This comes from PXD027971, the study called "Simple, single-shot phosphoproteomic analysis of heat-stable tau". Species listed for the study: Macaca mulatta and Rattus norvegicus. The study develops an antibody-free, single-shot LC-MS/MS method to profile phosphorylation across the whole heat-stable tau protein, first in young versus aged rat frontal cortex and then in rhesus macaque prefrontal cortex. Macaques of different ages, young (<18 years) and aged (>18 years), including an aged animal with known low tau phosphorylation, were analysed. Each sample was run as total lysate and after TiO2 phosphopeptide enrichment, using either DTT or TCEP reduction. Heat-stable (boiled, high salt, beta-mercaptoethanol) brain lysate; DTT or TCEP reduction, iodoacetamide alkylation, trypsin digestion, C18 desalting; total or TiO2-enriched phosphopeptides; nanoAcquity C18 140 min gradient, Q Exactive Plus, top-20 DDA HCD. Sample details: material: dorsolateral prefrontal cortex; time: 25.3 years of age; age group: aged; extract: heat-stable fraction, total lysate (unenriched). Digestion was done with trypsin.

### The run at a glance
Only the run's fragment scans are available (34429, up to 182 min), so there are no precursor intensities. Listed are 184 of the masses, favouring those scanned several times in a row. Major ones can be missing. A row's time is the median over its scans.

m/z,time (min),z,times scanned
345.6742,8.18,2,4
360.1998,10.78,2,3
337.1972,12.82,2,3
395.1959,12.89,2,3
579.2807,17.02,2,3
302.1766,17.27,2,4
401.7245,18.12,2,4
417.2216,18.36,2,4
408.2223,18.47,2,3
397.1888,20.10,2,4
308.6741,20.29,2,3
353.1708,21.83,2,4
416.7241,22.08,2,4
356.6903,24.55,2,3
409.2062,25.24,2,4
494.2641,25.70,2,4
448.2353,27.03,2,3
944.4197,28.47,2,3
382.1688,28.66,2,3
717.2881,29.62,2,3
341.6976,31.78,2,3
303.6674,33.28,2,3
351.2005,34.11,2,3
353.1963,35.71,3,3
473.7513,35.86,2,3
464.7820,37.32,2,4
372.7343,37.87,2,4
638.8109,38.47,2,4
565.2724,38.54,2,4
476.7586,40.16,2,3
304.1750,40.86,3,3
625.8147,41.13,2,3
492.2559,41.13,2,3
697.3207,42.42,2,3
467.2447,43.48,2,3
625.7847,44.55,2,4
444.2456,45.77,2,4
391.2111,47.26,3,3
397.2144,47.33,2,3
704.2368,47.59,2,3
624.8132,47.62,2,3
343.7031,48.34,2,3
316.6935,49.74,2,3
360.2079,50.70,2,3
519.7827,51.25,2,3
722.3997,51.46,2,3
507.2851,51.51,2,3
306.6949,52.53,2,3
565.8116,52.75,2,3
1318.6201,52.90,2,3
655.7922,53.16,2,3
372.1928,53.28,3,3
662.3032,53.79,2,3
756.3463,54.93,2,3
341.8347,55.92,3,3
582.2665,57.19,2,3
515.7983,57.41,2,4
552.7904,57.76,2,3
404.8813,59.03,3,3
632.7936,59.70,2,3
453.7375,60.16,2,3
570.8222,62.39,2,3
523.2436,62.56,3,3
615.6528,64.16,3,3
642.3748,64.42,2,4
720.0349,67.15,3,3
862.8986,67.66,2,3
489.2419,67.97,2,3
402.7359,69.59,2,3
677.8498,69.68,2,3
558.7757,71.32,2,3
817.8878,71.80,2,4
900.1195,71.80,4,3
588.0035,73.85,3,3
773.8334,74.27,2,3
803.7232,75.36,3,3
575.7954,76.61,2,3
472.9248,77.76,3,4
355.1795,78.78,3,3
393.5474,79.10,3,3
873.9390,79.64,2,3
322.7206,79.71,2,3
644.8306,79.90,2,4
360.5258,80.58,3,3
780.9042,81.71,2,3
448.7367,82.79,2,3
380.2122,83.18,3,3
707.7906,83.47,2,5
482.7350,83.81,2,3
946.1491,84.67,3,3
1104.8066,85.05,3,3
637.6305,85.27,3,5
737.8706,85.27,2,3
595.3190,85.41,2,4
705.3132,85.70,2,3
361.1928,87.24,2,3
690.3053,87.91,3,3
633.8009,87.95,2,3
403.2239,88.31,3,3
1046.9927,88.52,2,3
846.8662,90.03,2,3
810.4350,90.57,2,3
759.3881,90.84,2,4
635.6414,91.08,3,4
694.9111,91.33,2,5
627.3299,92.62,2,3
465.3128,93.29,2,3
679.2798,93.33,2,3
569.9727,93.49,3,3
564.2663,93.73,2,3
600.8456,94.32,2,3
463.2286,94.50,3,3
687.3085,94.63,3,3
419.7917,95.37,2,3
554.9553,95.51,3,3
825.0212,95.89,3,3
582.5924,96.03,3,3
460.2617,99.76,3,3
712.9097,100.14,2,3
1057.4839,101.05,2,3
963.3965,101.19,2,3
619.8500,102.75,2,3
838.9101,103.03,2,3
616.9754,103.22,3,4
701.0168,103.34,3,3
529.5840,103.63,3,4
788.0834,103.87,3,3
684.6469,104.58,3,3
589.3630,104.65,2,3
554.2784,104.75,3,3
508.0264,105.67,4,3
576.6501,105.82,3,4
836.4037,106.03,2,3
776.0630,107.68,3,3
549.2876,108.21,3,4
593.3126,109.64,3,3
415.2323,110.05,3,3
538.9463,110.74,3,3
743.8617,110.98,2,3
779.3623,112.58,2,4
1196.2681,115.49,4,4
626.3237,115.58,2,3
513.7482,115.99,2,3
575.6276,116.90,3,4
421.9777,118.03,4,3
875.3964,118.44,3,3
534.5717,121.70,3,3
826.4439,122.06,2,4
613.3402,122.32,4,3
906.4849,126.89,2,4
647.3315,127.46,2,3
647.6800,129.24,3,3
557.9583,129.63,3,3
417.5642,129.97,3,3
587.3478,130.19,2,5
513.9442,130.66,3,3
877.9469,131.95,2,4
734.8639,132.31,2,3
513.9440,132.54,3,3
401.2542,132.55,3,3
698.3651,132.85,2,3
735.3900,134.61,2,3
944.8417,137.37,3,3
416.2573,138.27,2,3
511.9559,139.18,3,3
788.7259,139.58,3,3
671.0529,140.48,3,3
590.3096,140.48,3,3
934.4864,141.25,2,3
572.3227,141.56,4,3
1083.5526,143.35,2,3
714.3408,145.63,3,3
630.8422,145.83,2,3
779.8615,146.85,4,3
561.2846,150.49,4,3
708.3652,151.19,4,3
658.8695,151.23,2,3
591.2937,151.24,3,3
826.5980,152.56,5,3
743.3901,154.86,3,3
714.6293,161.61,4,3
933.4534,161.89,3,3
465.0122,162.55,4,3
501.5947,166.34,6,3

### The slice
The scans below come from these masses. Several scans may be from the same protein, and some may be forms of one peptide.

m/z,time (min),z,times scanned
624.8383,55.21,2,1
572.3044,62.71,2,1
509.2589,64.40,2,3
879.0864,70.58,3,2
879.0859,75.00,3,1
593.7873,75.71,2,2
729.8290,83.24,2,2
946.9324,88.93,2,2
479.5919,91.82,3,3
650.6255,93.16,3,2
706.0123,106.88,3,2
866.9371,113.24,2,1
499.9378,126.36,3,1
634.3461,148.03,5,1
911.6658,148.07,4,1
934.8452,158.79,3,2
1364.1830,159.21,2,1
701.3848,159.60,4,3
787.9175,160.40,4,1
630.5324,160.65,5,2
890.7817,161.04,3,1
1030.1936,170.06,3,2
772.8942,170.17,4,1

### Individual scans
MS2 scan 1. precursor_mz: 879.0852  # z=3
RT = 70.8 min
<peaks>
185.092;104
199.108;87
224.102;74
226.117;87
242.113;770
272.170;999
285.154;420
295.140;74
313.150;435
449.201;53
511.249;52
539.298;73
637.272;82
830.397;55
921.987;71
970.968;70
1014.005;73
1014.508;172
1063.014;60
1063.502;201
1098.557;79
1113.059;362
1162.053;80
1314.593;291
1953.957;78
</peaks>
Proposed sequence: SPGAPTPSPMVAQGTQTPHRPST[Phospho]PR - leaning, 75%; alternatively SPGAPTPSPMVAQGTQTPHRPS[Phospho]TPR - doubtful, 10%
The site of the modification is ambiguous.
Protein: Bassoon presynaptic cytomatrix protein (BSN, F7G7A7)
Marked peaks for the first candidate:
y2 +PR 272.17
y5 +PST[Phospho] 637.27
y17++ 970.97
y19++ +PS 1063.01
y21++ +PT 1162.05
b2 +SP 185.09
b3 +G 242.11
b4 +A 313.15
b6 +PT 511.25
y5-H3PO4 539.30
y17-H3PO4++ 921.99
y19-H3PO4++ 1014.01
y21-H3PO4++ 1113.06
b3-H2O 224.10
b4-H2O 295.14
a4 285.15
internal-PT 199.11
internal-PGA 226.12
y19-H3PO4++ 13C 1014.51

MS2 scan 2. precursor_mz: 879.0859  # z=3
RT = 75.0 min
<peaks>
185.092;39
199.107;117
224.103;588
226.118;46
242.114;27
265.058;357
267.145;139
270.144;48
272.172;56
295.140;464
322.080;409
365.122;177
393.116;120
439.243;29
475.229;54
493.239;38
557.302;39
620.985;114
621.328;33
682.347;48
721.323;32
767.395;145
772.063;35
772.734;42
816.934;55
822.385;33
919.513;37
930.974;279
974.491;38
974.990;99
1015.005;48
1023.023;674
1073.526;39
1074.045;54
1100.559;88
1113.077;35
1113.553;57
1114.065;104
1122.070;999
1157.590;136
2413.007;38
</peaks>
Proposed sequence: S[Phospho]PGAPTPSPMVAQGTQTPHRPSTPR - fairly confident, 90%
Protein: Bassoon presynaptic cytomatrix protein (BSN, F7G7A7)
Marked peaks:
y2 +PR 272.17
y5 +PST 557.30
y14++ 767.40
y15++ +V 816.93
y17++ +PM 930.97
y18++ +S 974.49
y19++ +P 1023.02
y21++ +PT 1122.07
y22++ +A 1157.59
y22+++ 772.06
b2 +S[Phospho]P 265.06
b3 +G 322.08
b4 +A 393.12
y21-H2O++ 1113.08
y21-NH3++ 1113.55
b3-H3PO4 224.10
b4-H3PO4 295.14
b6-H3PO4 493.24
a4 365.12
internal-PS 185.09
internal-PT 199.11
internal-PGA 226.12
internal-APT 270.14

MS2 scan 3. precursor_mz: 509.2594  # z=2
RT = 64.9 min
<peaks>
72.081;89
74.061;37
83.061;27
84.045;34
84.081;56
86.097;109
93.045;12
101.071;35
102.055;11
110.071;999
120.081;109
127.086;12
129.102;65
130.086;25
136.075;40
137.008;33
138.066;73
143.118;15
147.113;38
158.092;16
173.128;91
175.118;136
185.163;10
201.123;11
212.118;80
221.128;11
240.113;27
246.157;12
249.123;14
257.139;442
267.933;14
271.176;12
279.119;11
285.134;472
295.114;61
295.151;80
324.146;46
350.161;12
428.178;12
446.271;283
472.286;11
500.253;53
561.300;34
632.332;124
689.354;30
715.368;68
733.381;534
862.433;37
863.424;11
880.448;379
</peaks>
Proposed sequence: HFTADSALR - confident, 99%
Protein: Bassoon presynaptic cytomatrix protein (BSN, F7G7A7)
Marked peaks:
y1 +R 175.12
y4 +SAL 446.27
y5 +D 561.30
y6 +A 632.33
y7 +T 733.38
y8 +F 880.45
b2 +HF 285.13
y1-NH3 158.09
y2-NH3 271.18
y7-H2O 715.37
y8-H2O 862.43
y8-NH3 863.42
a2 257.14
parent-H2O++ 500.25
internal-FT-CO 221.13
internal-FT 249.12
imm(T) 74.06
imm(L/I) 86.10
imm(H) 110.07
imm(F) 120.08

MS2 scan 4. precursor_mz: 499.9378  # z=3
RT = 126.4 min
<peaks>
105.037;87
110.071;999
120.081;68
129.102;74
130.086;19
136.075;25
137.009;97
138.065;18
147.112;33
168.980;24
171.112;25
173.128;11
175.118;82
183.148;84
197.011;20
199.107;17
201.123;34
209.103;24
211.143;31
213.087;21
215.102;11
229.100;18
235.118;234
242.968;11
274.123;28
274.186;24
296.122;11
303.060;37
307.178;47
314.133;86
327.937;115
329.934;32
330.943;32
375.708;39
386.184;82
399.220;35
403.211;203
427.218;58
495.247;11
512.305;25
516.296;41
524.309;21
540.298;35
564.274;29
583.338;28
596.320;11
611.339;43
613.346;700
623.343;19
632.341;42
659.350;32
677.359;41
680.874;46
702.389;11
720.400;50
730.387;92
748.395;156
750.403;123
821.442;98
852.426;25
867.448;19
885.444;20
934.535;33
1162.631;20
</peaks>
Proposed sequence: HPTDLLAHPLPMR - confident, 99%
Protein: Bassoon presynaptic cytomatrix protein (BSN, F7G7A7)
Marked peaks:
y1 +R 175.12
y3 +PM 403.21
y4 +L 516.30
y5 +P 613.35
y5++ 307.18
y6 +H 750.40
y6++ 375.71
y7 +A 821.44
y8 +L 934.54
y9++ +L 524.31
y10 +D 1162.63
y11++ +T 632.34
y12++ +P 680.87
b2 +HP 235.12
b5 +TDL 564.27
b6 +L 677.36
b7 +A 748.40
b8 +H 885.44
y3-NH3 386.18
y5-NH3 596.32
y11-H2O++ 623.34
b6-H2O 659.35
b7-H2O 730.39
b8-H2O 867.45
a7 720.40
internal-PT-CO 171.11
internal-PL-CO 183.15
internal-PT 199.11
internal-AH 209.10
internal-PL 211.14
internal-PM 229.10
internal-PTD-H2O 296.12
internal-PTD 314.13
internal-PTDL 427.22
internal-PTDLL 540.30
internal-PTDLLA 611.34
imm(H) 110.07

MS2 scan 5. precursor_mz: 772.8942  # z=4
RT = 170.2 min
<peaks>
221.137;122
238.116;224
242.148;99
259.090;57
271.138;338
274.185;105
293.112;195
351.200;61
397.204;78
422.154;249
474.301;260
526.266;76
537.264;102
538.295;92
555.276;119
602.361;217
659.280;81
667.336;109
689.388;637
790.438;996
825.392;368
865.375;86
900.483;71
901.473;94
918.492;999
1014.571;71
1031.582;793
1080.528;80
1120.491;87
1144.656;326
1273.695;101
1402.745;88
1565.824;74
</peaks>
Proposed sequence: AAQPVAEGTPASLGAAMYEEILQTSQSIVR - confident, 99%
Protein: Bassoon presynaptic cytomatrix protein (BSN, F7G7A7)
Marked peaks:
y2 +VR 274.19
y4 +SI 474.30
y5 +Q 602.36
y6 +S 689.39
y7 +T 790.44
y8 +Q 918.49
y9 +L 1031.58
y10 +I 1144.66
y11 +E 1273.70
y12 +E 1402.75
y13 +Y 1565.82
b3 +AAQ 271.14
b6 +PVA 538.30
b7 +E 667.34
b12 1080.53
y8-H2O 900.48
y8-NH3 901.47
internal-LQ 242.15
internal-EE 259.09
internal-YE 293.11
internal-PVAE 397.20
internal-YEE 422.15
internal-PVAEGT 555.28

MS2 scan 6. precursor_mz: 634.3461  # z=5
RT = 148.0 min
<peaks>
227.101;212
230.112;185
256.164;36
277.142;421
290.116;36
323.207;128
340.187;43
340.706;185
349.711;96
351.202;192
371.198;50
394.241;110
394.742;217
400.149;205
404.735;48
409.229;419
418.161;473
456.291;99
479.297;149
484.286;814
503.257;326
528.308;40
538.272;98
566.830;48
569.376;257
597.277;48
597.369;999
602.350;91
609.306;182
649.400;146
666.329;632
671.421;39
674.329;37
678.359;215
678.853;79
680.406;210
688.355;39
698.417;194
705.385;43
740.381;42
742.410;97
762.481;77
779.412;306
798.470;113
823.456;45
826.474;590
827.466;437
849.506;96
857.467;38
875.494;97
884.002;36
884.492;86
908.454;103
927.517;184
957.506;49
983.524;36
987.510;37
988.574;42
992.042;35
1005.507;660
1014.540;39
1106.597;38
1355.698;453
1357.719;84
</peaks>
Proposed sequence: RDVLITQMGTAQSIGLKPGPVPELGAEPHR - confident, 99%
Protein: Bassoon presynaptic cytomatrix protein (BSN, F7G7A7)
Marked peaks:
y3 +PHR 409.23
y4 +E 538.27
y5 +A 609.31
y6 +G 666.33
y7 +L 779.41
y8 +E 908.45
y9 +P 1005.51
y9++ 503.26
y13 1355.70
y13++ 678.36
y14++ +K 742.41
y17++ +IGL 884.00
y18++ +S 927.52
b3 +RDV 371.20
b4 +L 484.29
b5 +I 597.37
b6 +T 698.42
b6++ 349.71
b7 +Q 826.47
b8 +M 957.51
b9 +G 1014.54
b6-H2O 680.41
b6-H2O++ 340.71
b7-H2O++ 404.74
a4 456.29
a5 569.38
internal-PE 227.10
internal-TQ 230.11
internal-MGT 290.12
internal-PEL 340.19
internal-PGPV 351.20

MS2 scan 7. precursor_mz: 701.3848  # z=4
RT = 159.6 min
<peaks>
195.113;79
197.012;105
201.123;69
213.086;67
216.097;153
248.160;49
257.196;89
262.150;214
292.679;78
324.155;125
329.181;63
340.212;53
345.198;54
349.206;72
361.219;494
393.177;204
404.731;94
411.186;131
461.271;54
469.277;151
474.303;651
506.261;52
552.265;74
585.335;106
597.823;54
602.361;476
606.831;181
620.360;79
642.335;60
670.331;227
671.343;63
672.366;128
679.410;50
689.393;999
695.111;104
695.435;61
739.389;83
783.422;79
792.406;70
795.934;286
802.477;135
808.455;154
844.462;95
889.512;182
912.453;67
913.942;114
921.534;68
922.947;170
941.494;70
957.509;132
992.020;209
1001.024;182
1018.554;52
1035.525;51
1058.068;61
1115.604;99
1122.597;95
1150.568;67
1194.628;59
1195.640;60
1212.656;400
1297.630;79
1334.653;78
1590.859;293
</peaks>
Proposed sequence: KKPDPLEIGYQAHLPPESLSQLVSR - confident, 99%
Protein: Bassoon presynaptic cytomatrix protein (BSN, F7G7A7)
Marked peaks:
y2 +SR 262.15
y3 +V 361.22
y4 +L 474.30
y5 +Q 602.36
y6 +S 689.39
y6++ 345.20
y7 +L 802.48
y8 +S 889.51
y9 +E 1018.55
y10 +P 1115.60
y11 +P 1212.66
y11++ 606.83
y17++ 941.49
b2 +KK 257.20
b4 +PD 469.28
b6 +PL 679.41
b6++ 340.21
b7 +E 808.46
b7++ 404.73
b8 +I 921.53
b8++ 461.27
b13++ 739.39
b14 +L 1590.86
b14++ 795.93
b15++ +P 844.46
b17++ +PE 957.51
b18++ +S 1001.02
y5-NH3 585.34
y5-H2O++ 292.68
y6-NH3 672.37
y11-NH3 1195.64
y11-H2O++ 597.82
b18-H2O++ 992.02
internal-PP 195.11
internal-SL 201.12
internal-PD 213.09
internal-SQ 216.10
internal-PPE 324.16
internal-LSQ 329.18
internal-PPES 411.19
internal-PDPLE 552.27

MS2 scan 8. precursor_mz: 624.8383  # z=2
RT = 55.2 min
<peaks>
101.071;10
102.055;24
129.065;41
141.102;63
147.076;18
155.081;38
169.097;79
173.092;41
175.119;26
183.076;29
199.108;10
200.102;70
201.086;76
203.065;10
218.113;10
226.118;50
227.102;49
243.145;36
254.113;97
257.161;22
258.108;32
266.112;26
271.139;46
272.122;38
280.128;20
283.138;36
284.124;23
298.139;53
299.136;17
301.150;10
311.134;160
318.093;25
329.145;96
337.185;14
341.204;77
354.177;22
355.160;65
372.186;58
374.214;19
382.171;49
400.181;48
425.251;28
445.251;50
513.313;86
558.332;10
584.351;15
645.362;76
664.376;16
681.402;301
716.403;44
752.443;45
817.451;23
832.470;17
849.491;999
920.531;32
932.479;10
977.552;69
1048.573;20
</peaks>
Proposed sequence: EAAGAPAPAPLAGR - confident, 99%
Protein: Bassoon presynaptic cytomatrix protein (BSN, F7G7A7)
Marked peaks:
y1 +R 175.12
y5 513.31
y6 +A 584.35
y7 +P 681.40
y7++ 341.20
y8 +A 752.44
y9 +P 849.49
y9++ 425.25
y10 +A 920.53
y11 +G 977.55
b2 +EA 201.09
b3 +A 272.12
b4 +G 329.15
b5 +A 400.18
y7-NH3 664.38
y9-NH3 832.47
b2-H2O 183.08
b3-H2O 254.11
b4-H2O 311.13
b5-H2O 382.17
a1 102.06
a2 173.09
a4 301.15
a5 372.19
internal-AG-CO 101.07
internal-AG 129.07
internal-AP-CO 141.10
internal-AP 169.10
internal-AAG 200.10
internal-GAP 226.12
internal-AAGA 271.14
internal-APAP 337.19

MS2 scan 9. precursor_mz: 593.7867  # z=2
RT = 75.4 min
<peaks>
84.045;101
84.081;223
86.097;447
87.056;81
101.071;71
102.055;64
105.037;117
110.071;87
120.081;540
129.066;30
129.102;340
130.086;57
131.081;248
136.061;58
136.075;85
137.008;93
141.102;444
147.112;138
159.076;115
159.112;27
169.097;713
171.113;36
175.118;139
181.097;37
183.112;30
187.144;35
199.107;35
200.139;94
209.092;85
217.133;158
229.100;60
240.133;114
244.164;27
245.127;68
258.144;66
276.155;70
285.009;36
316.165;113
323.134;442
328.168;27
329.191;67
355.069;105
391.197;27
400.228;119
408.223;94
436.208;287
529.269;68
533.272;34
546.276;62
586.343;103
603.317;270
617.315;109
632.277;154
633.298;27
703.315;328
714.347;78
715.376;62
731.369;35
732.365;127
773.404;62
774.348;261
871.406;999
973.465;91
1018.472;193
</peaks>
Proposed sequence: APFPAACEAPGR - confident, 99%
Protein: Bassoon presynaptic cytomatrix protein (BSN, F7G7A7)
Marked peaks:
y1 +R 175.12
y3 +PG 329.19
y4 +A 400.23
y5 +E 529.27
y6 +C 632.28
y7 +A 703.32
y8 +A 774.35
y9 +P 871.41
y9++ 436.21
y10 +F 1018.47
b2 +AP 169.10
b3 +F 316.17
a2 141.10
internal-PF-CO 217.13
internal-PAA 240.13
internal-PF 245.13
imm(E-H2O) 84.05
imm(E) 102.06
imm(F) 120.08

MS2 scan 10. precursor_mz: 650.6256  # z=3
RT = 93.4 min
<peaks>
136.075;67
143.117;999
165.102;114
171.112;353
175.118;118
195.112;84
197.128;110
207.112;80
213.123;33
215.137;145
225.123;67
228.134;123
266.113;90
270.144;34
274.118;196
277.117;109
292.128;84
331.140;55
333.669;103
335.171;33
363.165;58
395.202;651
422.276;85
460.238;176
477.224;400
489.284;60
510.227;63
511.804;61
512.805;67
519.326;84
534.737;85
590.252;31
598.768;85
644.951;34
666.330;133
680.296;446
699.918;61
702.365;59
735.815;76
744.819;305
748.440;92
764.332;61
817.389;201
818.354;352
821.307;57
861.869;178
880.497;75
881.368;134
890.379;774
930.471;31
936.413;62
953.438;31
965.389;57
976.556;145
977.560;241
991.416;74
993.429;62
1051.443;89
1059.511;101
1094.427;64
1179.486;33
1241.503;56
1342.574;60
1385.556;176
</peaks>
Proposed sequence: GLGSFEYQDTADRDYGR - confident, 99%
Protein: Bassoon presynaptic cytomatrix protein (BSN, F7G7A7)
Marked peaks:
y1 +R 175.12
y3 +YG 395.20
y4 +D 510.23
y5 +R 666.33
y5++ 333.67
y8 +TAD 953.44
y8++ 477.22
y9++ +D 534.74
y10++ +Q 598.77
y11++ +Y 680.30
y12++ +E 744.82
y13++ +F 818.35
y14++ +S 861.87
y15++ +G 890.38
b2 +GL 171.11
b3 +G 228.13
y6-NH3 764.33
y8-NH3 936.41
y9-NH3 1051.44
y10-NH3++ 590.25
y11-NH3 1342.57
y12-H2O++ 735.82
y15-H2O++ 881.37
a2 143.12
parent-NH3+++ 644.95
internal-FE 277.12
internal-YQ 292.13
imm(Y) 136.08

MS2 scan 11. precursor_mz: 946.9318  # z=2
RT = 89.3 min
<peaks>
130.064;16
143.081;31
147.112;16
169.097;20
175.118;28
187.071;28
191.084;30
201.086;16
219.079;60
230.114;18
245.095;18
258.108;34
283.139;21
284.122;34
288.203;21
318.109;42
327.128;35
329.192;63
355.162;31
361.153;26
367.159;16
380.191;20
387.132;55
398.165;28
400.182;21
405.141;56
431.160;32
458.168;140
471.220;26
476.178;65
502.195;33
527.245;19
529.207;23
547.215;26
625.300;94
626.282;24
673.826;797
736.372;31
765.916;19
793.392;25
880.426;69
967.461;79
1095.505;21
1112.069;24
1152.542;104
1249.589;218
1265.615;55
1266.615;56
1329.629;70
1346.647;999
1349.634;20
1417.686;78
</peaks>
Proposed sequence: SMADAAPPGQSSGPFYGPR - confident, 99%
Protein: Bassoon presynaptic cytomatrix protein (BSN, F7G7A7)
Marked peaks:
y1 +R 175.12
y3 +GP 329.19
y6 +PFY 736.37
y7 +G 793.39
y8 +S 880.43
y9 +S 967.46
y10 +Q 1095.51
y11 +G 1152.54
y12 +P 1249.59
y12++ 625.30
y13 +P 1346.65
y13++ 673.83
y14 +A 1417.69
b2 +SM 219.08
b4 +AD 405.14
b5 +A 476.18
b6 +A 547.22
y13-NH3 1329.63
b4-H2O 387.13
b5-H2O 458.17
b6-H2O 529.21
a2 191.08
internal-AA 143.08
internal-AP 169.10
internal-AD 187.07
internal-ADA 258.11
internal-PGQ 283.14
internal-MAD 318.11
internal-DAAP 355.16
internal-PPGQ 380.19

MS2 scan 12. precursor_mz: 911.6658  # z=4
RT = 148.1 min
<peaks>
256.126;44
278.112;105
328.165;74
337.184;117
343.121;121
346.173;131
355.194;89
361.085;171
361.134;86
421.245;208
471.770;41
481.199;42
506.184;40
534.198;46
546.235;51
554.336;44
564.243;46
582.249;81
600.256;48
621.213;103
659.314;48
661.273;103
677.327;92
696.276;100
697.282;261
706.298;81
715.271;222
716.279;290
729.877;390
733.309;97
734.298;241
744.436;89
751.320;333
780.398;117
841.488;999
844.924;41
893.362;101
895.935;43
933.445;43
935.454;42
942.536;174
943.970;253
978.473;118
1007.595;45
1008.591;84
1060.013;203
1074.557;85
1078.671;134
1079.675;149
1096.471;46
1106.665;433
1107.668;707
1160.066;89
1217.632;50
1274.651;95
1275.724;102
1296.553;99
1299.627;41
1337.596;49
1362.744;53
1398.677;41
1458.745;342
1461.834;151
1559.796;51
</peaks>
Proposed sequence: SGSEYNLPTFMSLYS[Phospho]PTETPSGSSTTPSSGRPLK - fairly confident, 90%
Protein: Bassoon presynaptic cytomatrix protein (BSN, F7G7A7)
Marked peaks:
y7 744.44
y8 +P 841.49
y8++ 421.25
y9 +T 942.54
y9++ 471.77
y12 +SST 1217.63
y13 +G 1274.65
y15 +PS 1458.75
y15++ 729.88
y16 +T 1559.80
y16++ 780.40
y17++ +E 844.92
y19++ +PT 943.97
b4 361.13
b7 +YNL 751.32
y19-NH3++ 935.45
y20-H3PO4++ 978.47
y21-H3PO4++ 1060.01
y23-H3PO4++ 1160.07
b4-H2O 343.12
b5-H2O 506.18
b6-NH3 621.21
b7-H2O 733.31
b7-NH3 734.30
b12-H2O 1296.55
internal-YN 278.11
internal-PTF-H2O 328.17
internal-PTF 346.17
internal-PTFMS 564.24
internal-PTFMSL 677.33

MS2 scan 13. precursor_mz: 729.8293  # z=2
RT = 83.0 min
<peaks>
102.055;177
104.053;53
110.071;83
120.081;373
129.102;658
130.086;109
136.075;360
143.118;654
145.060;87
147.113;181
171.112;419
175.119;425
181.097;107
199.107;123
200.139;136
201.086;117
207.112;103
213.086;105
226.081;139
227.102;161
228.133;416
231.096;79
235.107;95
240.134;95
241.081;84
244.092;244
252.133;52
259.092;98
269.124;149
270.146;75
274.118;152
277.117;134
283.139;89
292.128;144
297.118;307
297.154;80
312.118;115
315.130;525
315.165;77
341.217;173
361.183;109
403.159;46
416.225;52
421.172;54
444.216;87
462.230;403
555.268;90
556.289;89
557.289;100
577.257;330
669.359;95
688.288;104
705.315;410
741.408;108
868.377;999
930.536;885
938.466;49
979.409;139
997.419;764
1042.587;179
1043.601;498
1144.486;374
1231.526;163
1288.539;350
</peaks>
Relative to scan 10, this peptide measures about 491.21 Da lighter. Recurring here: that scan's b2, b3 and y1.
Proposed sequence: GLGSFEYQDTADR - confident, 99%
Protein: Bassoon presynaptic cytomatrix protein (BSN, F7G7A7)
Marked peaks:
y1 +R 175.12
y3 +AD 361.18
y5 +DT 577.26
y6 +Q 705.32
y7 +Y 868.38
y9 +FE 1144.49
y10 +S 1231.53
y11 +G 1288.54
b2 +GL 171.11
b3 +G 228.13
b4 +S 315.17
b5 +F 462.23
b9 997.42
y4-H2O 444.22
y6-NH3 688.29
b4-H2O 297.15
b9-H2O 979.41
a2 143.12
a3 200.14
internal-GS 145.06
internal-SF-CO 207.11
internal-SF 235.11
internal-QD 244.09
internal-FE 277.12
internal-YQ 292.13
internal-EYQ-H2O 403.16
internal-EYQ 421.17
imm(E) 102.06
imm(F) 120.08
imm(Y) 136.08

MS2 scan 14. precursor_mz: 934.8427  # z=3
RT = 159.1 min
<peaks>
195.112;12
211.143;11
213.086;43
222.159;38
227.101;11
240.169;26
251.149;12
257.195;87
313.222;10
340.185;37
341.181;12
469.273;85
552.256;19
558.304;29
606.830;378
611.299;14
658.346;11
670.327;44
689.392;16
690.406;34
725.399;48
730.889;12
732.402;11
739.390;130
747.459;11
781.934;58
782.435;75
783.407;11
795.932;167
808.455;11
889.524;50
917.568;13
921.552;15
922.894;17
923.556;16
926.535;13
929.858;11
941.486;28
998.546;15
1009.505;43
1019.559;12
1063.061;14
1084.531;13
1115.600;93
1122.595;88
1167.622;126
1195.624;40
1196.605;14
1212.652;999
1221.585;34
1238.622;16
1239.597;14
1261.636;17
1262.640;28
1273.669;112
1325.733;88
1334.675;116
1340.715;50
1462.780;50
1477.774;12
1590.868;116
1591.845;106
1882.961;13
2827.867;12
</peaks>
The same neutral mass as scan 7, in a different charge state. Shared peaks include scan 7's b13++, b14, b14++, y6, y10, y11, y11++ and y17++.
Proposed sequence: KKPDPLEIGYQAHLPPESLSQLVSR - fairly confident, 90%
Protein: Bassoon presynaptic cytomatrix protein (BSN, F7G7A7)
Marked peaks:
y6 689.39
y10 1115.60
y10++ 558.30
y11 +P 1212.65
y11++ 606.83
y12 +L 1325.73
y13 +H 1462.78
y17++ 941.49
y21++ 1167.62
y23++ +PD 1273.67
b2 +KK 257.20
b4 +PD 469.27
b7 +PLE 808.46
b12 1340.72
b13 +H 1477.77
b13++ 739.39
b14 +L 1590.87
b14++ 795.93
y11-NH3 1195.62
b2-NH3 240.17
internal-PP 195.11
internal-PL 211.14
internal-PD 213.09
internal-PE 227.10
internal-HL 251.15
internal-PLE 340.19
internal-KPD 341.18
internal-PPESLS 611.30

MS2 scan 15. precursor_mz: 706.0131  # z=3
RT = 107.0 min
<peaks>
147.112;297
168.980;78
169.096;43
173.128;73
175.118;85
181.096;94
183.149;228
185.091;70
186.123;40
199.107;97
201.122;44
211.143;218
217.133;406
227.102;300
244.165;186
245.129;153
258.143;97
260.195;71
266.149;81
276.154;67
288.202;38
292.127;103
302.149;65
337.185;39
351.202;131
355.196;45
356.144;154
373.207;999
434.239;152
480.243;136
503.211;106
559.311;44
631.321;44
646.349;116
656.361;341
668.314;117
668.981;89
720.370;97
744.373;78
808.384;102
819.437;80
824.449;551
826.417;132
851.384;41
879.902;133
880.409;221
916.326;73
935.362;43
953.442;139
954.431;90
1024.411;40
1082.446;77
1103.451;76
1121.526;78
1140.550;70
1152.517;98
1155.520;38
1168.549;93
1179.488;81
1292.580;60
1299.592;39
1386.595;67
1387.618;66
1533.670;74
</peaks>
Proposed sequence: LPFGSSC[Carbamidomethyl]TGTFHPAPSVPEK - confident, 99%
Protein: Bassoon presynaptic cytomatrix protein (BSN, F7G7A7)
Marked peaks:
y1 +K 147.11
y2 +E 276.15
y3 +P 373.21
y5 +SV 559.31
y6 +P 656.36
y8 +PA 824.45
y16++ 851.38
y17++ +G 879.90
y18++ +F 953.44
y19+++ +P 668.31
b2 +LP 211.14
b11 1155.52
b12 +H 1292.58
y2-H2O 258.14
y3-H2O 355.20
a2 183.15
internal-PA 169.10
internal-PS 185.09
internal-PE-CO 199.11
internal-PF-CO 217.13
internal-PE 227.10
internal-PF 245.13
internal-PAP 266.15
internal-FGS 292.13
internal-PFG 302.15
y17++ 13C 880.41

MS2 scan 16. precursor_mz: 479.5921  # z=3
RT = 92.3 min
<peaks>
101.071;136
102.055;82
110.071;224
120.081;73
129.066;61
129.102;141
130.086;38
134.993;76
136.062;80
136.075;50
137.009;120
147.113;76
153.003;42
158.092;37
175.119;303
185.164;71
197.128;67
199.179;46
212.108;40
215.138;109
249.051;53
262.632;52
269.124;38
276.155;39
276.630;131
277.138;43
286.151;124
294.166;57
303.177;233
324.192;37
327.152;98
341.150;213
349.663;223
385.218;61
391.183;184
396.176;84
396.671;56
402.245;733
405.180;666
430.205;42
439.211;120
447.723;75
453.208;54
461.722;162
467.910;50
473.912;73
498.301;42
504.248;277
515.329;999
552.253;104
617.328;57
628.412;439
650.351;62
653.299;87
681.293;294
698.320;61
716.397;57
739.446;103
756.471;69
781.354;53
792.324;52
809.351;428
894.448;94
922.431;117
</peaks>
Proposed sequence: HREEEQLLVQR - confident, 99%
Protein: Bassoon presynaptic cytomatrix protein (BSN, F7G7A7)
Marked peaks:
y1 +R 175.12
y2 +Q 303.18
y3 +V 402.25
y4 +L 515.33
y5 +L 628.41
y6 +Q 756.47
y10++ 650.35
b2 +HR 294.17
b3++ +E 212.11
b4 +E 552.25
b4++ 276.63
b5 +E 681.29
b5++ 341.15
b6 +Q 809.35
b6++ 405.18
b7 +L 922.43
b7++ 461.72
y1-NH3 158.09
y2-NH3 286.15
y3-NH3 385.22
y4-NH3 498.30
y6-NH3 739.45
b2-H2O 276.16
b2-NH3 277.14
b6-NH3 792.32
b6-H2O++ 396.18
b7-NH3++ 453.21
a5 653.30
a6 781.35
parent-NH3+++ 473.91
imm(Q) 101.07
imm(E) 102.06
imm(H) 110.07

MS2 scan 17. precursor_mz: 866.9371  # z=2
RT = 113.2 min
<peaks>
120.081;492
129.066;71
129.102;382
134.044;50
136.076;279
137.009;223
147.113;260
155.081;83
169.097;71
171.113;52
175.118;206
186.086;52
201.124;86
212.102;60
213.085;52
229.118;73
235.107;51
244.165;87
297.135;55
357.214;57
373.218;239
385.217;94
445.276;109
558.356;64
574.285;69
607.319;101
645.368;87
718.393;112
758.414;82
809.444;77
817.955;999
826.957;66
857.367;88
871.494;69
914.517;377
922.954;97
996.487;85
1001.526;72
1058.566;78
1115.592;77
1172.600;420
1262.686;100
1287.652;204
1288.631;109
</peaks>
Proposed sequence: LDFGQGGGSPVC[Carbamidomethyl]LAQVK - confident, 99%
Protein: Bassoon presynaptic cytomatrix protein (BSN, F7G7A7)
Marked peaks:
y1 +K 147.11
y4 +AQV 445.28
y5 +L 558.36
y6 +C[Carbamidomethyl] 718.39
y8 +PV 914.52
y9 +S 1001.53
y10 +G 1058.57
y11 +G 1115.59
y12 +G 1172.60
b2 +LD 229.12
y1-H2O 129.10
y3-NH3 357.21
a2 201.12
imm(F) 120.08

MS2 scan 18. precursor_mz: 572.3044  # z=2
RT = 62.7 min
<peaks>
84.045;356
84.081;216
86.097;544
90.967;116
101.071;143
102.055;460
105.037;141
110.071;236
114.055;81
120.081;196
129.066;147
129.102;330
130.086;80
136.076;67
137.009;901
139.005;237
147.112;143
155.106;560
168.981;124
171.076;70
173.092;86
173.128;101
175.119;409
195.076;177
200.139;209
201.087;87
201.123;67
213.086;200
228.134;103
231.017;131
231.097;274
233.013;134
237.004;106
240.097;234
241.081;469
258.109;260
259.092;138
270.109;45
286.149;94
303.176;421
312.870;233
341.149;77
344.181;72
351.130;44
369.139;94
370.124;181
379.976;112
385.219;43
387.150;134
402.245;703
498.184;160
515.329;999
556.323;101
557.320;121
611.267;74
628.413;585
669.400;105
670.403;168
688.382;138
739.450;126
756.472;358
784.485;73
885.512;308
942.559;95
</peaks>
Compared with scan 16, the neutral mass is about 293.16 Da lighter. Shared peaks include that scan's y1, y2, y3, y4, y5 and y6. Shifted by that mass: that scan's b4 to 259.09 (b2 here).
Proposed sequence: EEEQLLVQR - confident, 99%
Protein: Bassoon presynaptic cytomatrix protein (BSN, F7G7A7)
Marked peaks:
y1 +R 175.12
y2 +Q 303.18
y3 +V 402.25
y4 +L 515.33
y5 +L 628.41
y6 +Q 756.47
y7 +E 885.51
b2 +EE 259.09
y2-NH3 286.15
y3-NH3 385.22
y6-NH3 739.45
b2-H2O 241.08
b3-H2O 370.12
b4-H2O 498.18
b5-H2O 611.27
a1 102.06
a2 231.10
internal-VQ-CO 200.14
internal-VQ 228.13
internal-EQ-H2O 240.10
internal-EQ 258.11
internal-EEQ-H2O 369.14
internal-EEQ 387.15
imm(E-H2O) 84.05
imm(L/I) 86.10
imm(Q) 101.07

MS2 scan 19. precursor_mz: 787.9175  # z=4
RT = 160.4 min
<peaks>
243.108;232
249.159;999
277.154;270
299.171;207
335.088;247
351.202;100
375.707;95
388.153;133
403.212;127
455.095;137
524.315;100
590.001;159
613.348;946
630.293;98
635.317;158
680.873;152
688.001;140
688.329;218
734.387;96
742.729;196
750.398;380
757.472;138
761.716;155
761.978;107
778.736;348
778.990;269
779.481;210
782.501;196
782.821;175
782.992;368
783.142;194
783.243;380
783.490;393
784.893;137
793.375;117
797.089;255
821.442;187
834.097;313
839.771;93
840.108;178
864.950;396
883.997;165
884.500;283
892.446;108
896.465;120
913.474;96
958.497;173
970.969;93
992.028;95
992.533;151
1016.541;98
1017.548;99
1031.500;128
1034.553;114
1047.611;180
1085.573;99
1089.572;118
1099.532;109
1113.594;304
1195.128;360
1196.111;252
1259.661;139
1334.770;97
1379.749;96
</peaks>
Compared with scan 4, the neutral mass is about 1650.85 Da heavier. The peaks in common include scan 4's y3, y5, y6, y6++, y7, y9++ and y12++.
Proposed sequence: YLGQGLQYGSVTDLRHPTDLLAHPLPMR - fairly confident, 90%
Protein: Bassoon presynaptic cytomatrix protein (BSN, F7G7A7)
Marked peaks:
y3 +PMR 403.21
y5 +PL 613.35
y6 +H 750.40
y6++ 375.71
y7 +A 821.44
y9 +LL 1047.61
y9++ 524.32
y12++ +PTD 680.87
y15++ +LRH 884.00
y17++ +TD 992.03
y20++ +GSV 1113.59
y20+++ 742.73
y21++ +Y 1195.13
y21+++ 797.09
y22+++ +Q 839.77
y24+++ +GL 896.47
b2 +YL 277.15
a2 249.16
internal-GQG 243.11
internal-LGQ 299.17
y22+++ 13C 840.11
y15++ 13C 884.50
y17++ 13C 992.53

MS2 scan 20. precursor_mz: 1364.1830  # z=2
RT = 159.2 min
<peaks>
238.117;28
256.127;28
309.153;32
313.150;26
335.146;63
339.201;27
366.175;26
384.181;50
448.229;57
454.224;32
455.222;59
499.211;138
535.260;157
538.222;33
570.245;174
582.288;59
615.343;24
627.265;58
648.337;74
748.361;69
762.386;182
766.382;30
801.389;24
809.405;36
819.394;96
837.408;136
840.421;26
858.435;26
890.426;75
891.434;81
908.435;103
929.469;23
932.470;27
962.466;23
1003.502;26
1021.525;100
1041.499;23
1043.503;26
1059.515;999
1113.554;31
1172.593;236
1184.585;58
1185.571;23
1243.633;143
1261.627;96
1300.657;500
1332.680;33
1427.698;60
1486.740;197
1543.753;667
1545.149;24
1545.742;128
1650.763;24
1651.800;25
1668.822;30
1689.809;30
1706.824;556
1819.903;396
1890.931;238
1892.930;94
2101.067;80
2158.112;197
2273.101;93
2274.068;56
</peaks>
Proposed sequence: APSAGADGPLALYGWGALPAENISLC[Carbamidomethyl]R - confident, 99%
Protein: Bassoon presynaptic cytomatrix protein (BSN, F7G7A7)
Marked peaks:
y2 +C[Carbamidomethyl]R 335.15
y3 +L 448.23
y4 +S 535.26
y5 +I 648.34
y6 +N 762.39
y7 +E 891.43
y8 +A 962.47
y9 +P 1059.52
y10 +L 1172.59
y11 +A 1243.63
y12 +G 1300.66
y13 +W 1486.74
y14 +G 1543.75
y15 +Y 1706.82
y16 +L 1819.90
y17 +A 1890.93
y19 +PL 2101.07
y20 +G 2158.11
y21 +D 2273.10
b3 +APS 256.13
b5 +AG 384.18
b6 +A 455.22
b7 +D 570.25
b8 +G 627.27
b10 +PL 837.41
b11 +A 908.44
b12 +L 1021.53
b13 +Y 1184.59
b15 +GW 1427.70
b18 +GAL 1668.82
y9-H2O 1041.50
y15-NH3 1689.81
b3-H2O 238.12
b4-H2O 309.15
b5-H2O 366.18
b10-H2O 819.39
b11-H2O 890.43
b12-H2O 1003.50
a10 809.41
internal-PSAG 313.15
internal-GPLA 339.20
internal-PSAGAD 499.21
internal-PLALYG 615.34

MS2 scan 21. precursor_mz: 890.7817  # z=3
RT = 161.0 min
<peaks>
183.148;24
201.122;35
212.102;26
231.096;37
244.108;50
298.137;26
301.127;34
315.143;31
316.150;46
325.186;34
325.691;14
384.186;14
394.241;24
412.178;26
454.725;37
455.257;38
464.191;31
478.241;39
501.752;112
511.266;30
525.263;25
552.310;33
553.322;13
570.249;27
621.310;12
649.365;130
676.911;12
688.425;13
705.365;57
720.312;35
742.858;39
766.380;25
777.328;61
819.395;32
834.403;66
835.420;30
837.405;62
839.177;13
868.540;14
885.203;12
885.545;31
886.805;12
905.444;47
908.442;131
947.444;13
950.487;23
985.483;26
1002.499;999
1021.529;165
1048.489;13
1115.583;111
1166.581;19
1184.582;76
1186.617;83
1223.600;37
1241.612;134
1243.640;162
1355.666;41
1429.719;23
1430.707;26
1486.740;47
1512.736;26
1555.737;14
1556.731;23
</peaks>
Relative to scan 20, the neutral mass is about 57.03 Da lighter. Recurring here: scan 20's b5, b7, b10, b11, b12 and b13. Shifted by that mass: that scan's y4 to 478.24, y6 to 705.37, y7 to 834.40, y8 to 905.44, y9 to 1002.50.
Proposed sequence: APSAGADGPLALYGWGALPAENISLCR - confident, 98%
Protein: Bassoon presynaptic cytomatrix protein (BSN, F7G7A7)
Marked peaks:
y4 478.24
y6 +NI 705.37
y7 +E 834.40
y8 +A 905.44
y9 +P 1002.50
y9++ 501.75
y10 +L 1115.58
y11 +A 1186.62
y12 +G 1243.64
y13 +W 1429.72
y14 +G 1486.74
b5 384.19
b7 +AD 570.25
b10 +GPL 837.41
b11 +A 908.44
b12 +L 1021.53
b13 +Y 1184.58
b14 +G 1241.61
b17 +WGA 1555.74
b10-H2O 819.40
b13-H2O 1166.58
b14-H2O 1223.60
internal-IS 201.12
internal-GW 244.11
internal-PAE 298.14
internal-GWG 301.13
internal-WGA 315.14
internal-PAEN 412.18
internal-YGWG 464.19
internal-PAENI 525.26
b17 13C 1556.73

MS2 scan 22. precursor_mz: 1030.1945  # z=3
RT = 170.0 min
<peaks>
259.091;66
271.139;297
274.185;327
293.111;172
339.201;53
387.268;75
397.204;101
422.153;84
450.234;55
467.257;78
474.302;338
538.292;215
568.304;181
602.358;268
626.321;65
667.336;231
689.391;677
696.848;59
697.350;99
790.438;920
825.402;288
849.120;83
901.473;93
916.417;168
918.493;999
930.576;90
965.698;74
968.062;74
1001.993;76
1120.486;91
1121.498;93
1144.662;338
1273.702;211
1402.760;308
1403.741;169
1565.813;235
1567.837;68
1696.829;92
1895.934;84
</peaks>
The same neutral mass as scan 5, in a different charge state and at about the same time. Recurring here: scan 5's y5, y6, y7, y8, y10, y11, y12 and y13.
Proposed sequence: AAQPVAEGTPASLGAAMYEEILQTSQSIVR - confident, 99%
Protein: Bassoon presynaptic cytomatrix protein (BSN, F7G7A7)
Marked peaks:
y2 +VR 274.19
y3 +I 387.27
y4 +S 474.30
y5 +Q 602.36
y6 +S 689.39
y7 +T 790.44
y8 +Q 918.49
y10 +IL 1144.66
y11 +E 1273.70
y12 +E 1402.76
y13 +Y 1565.81
y14 +M 1696.83
y17 +GAA 1895.93
b3 +AAQ 271.14
b5 +PV 467.26
b6 +A 538.29
b7 +E 667.34
b9 +GT 825.40
y8-NH3 901.47
b5-NH3 450.23
internal-EE 259.09
internal-YE 293.11
internal-PVAE 397.20
internal-YEE 422.15

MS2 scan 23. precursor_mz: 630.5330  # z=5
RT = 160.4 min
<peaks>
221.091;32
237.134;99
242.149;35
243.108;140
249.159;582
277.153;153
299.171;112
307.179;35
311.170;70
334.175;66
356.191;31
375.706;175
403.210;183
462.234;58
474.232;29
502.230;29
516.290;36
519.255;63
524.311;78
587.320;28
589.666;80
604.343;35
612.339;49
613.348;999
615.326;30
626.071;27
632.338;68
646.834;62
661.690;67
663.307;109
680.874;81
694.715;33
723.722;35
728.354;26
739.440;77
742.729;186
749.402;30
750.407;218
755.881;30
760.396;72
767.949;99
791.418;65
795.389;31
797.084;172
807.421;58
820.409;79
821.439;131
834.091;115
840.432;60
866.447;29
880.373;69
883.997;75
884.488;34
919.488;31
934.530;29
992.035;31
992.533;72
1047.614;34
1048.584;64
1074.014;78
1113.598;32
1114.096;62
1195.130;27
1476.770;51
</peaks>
The same neutral mass as scan 19, at another charge and at about the same time. The peaks in common include scan 19's y9++, y12++, y15++, y17++, y20++, y20+++, y21++ and y21+++.
Proposed sequence: YLGQGLQYGSVTDLRHPTDLLAHPLPMR - confident, 99%
Protein: Bassoon presynaptic cytomatrix protein (BSN, F7G7A7)
Marked peaks:
y3 +PMR 403.21
y4 +L 516.29
y5 +P 613.35
y5++ 307.18
y6 +H 750.41
y6++ 375.71
y7 +A 821.44
y8 +L 934.53
y9 +L 1047.61
y9++ 524.31
y12++ +PTD 680.87
y13++ +H 749.40
y15++ +LR 884.00
y15+++ 589.67
y17++ +TD 992.04
y17+++ 661.69
y18+++ +V 694.72
y19+++ +S 723.72
y20++ +G 1113.60
y20+++ 742.73
y21++ +Y 1195.13
y21+++ 797.08
b2 +YL 277.15
b3 +G 334.18
b4 +Q 462.23
b5 +G 519.26
b6 +L 632.34
b7 +Q 760.40
b5-NH3 502.23
a2 249.16
a6 604.34
internal-YG 221.09
internal-LQ 242.15
internal-GQG 243.11
internal-LGQ 299.17
internal-LGQG 356.19
y17++ 13C 992.53
y20++ 13C 1114.10

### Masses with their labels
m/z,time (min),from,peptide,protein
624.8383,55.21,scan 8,EAAGAPAPAPLAGR,BSN
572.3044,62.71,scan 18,EEEQLLVQR,BSN
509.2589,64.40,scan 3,HFTADSALR,BSN
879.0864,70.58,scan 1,SPGAPTPSPMVAQGTQTPHRPST[Phospho]PR (site uncertain),BSN
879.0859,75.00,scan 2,S[Phospho]PGAPTPSPMVAQGTQTPHRPSTPR,BSN
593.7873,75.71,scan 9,APFPAACEAPGR,BSN
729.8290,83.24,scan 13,GLGSFEYQDTADR,BSN
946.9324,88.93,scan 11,SMADAAPPGQSSGPFYGPR,BSN
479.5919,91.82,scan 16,HREEEQLLVQR,BSN
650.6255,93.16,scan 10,GLGSFEYQDTADRDYGR,BSN
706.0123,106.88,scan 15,LPFGSSC[Carbamidomethyl]TGTFHPAPSVPEK,BSN
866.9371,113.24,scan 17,LDFGQGGGSPVC[Carbamidomethyl]LAQVK,BSN
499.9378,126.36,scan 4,HPTDLLAHPLPMR,BSN
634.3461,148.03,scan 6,RDVLITQMGTAQSIGLKPGPVPELGAEPHR,BSN
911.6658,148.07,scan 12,SGSEYNLPTFMSLYS[Phospho]PTETPSGSSTTPSSGRPLK,BSN
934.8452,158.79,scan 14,KKPDPLEIGYQAHLPPESLSQLVSR,BSN
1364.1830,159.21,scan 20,APSAGADGPLALYGWGALPAENISLC[Carbamidomethyl]R,BSN
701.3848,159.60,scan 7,KKPDPLEIGYQAHLPPESLSQLVSR,BSN
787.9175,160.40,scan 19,YLGQGLQYGSVTDLRHPTDLLAHPLPMR,BSN
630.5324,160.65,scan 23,YLGQGLQYGSVTDLRHPTDLLAHPLPMR,BSN
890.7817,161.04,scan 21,APSAGADGPLALYGWGALPAENISLCR,BSN
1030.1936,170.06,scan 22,AAQPVAEGTPASLGAAMYEEILQTSQSIVR,BSN
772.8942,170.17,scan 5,AAQPVAEGTPASLGAAMYEEILQTSQSIVR,BSN

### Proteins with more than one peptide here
- Scans 1, 2, 3, 4, 5, 6, 7, 8, 9, 10, 11, 12, 13, 14, 15, 16, 17, 18, 19, 20, 21, 22 and 23: 18 peptides of Bassoon presynaptic cytomatrix protein (BSN, F7G7A7). These scans cover residues 929-962, 1003-1049, 1300-1324, 1398-1424, 1541-1557, 1596-1625, 1689-1727, 1814-1841, 2103-2116, 2186-2196, 2257-2268, 2543-2567 and 2609-2617 of its 3722 residues.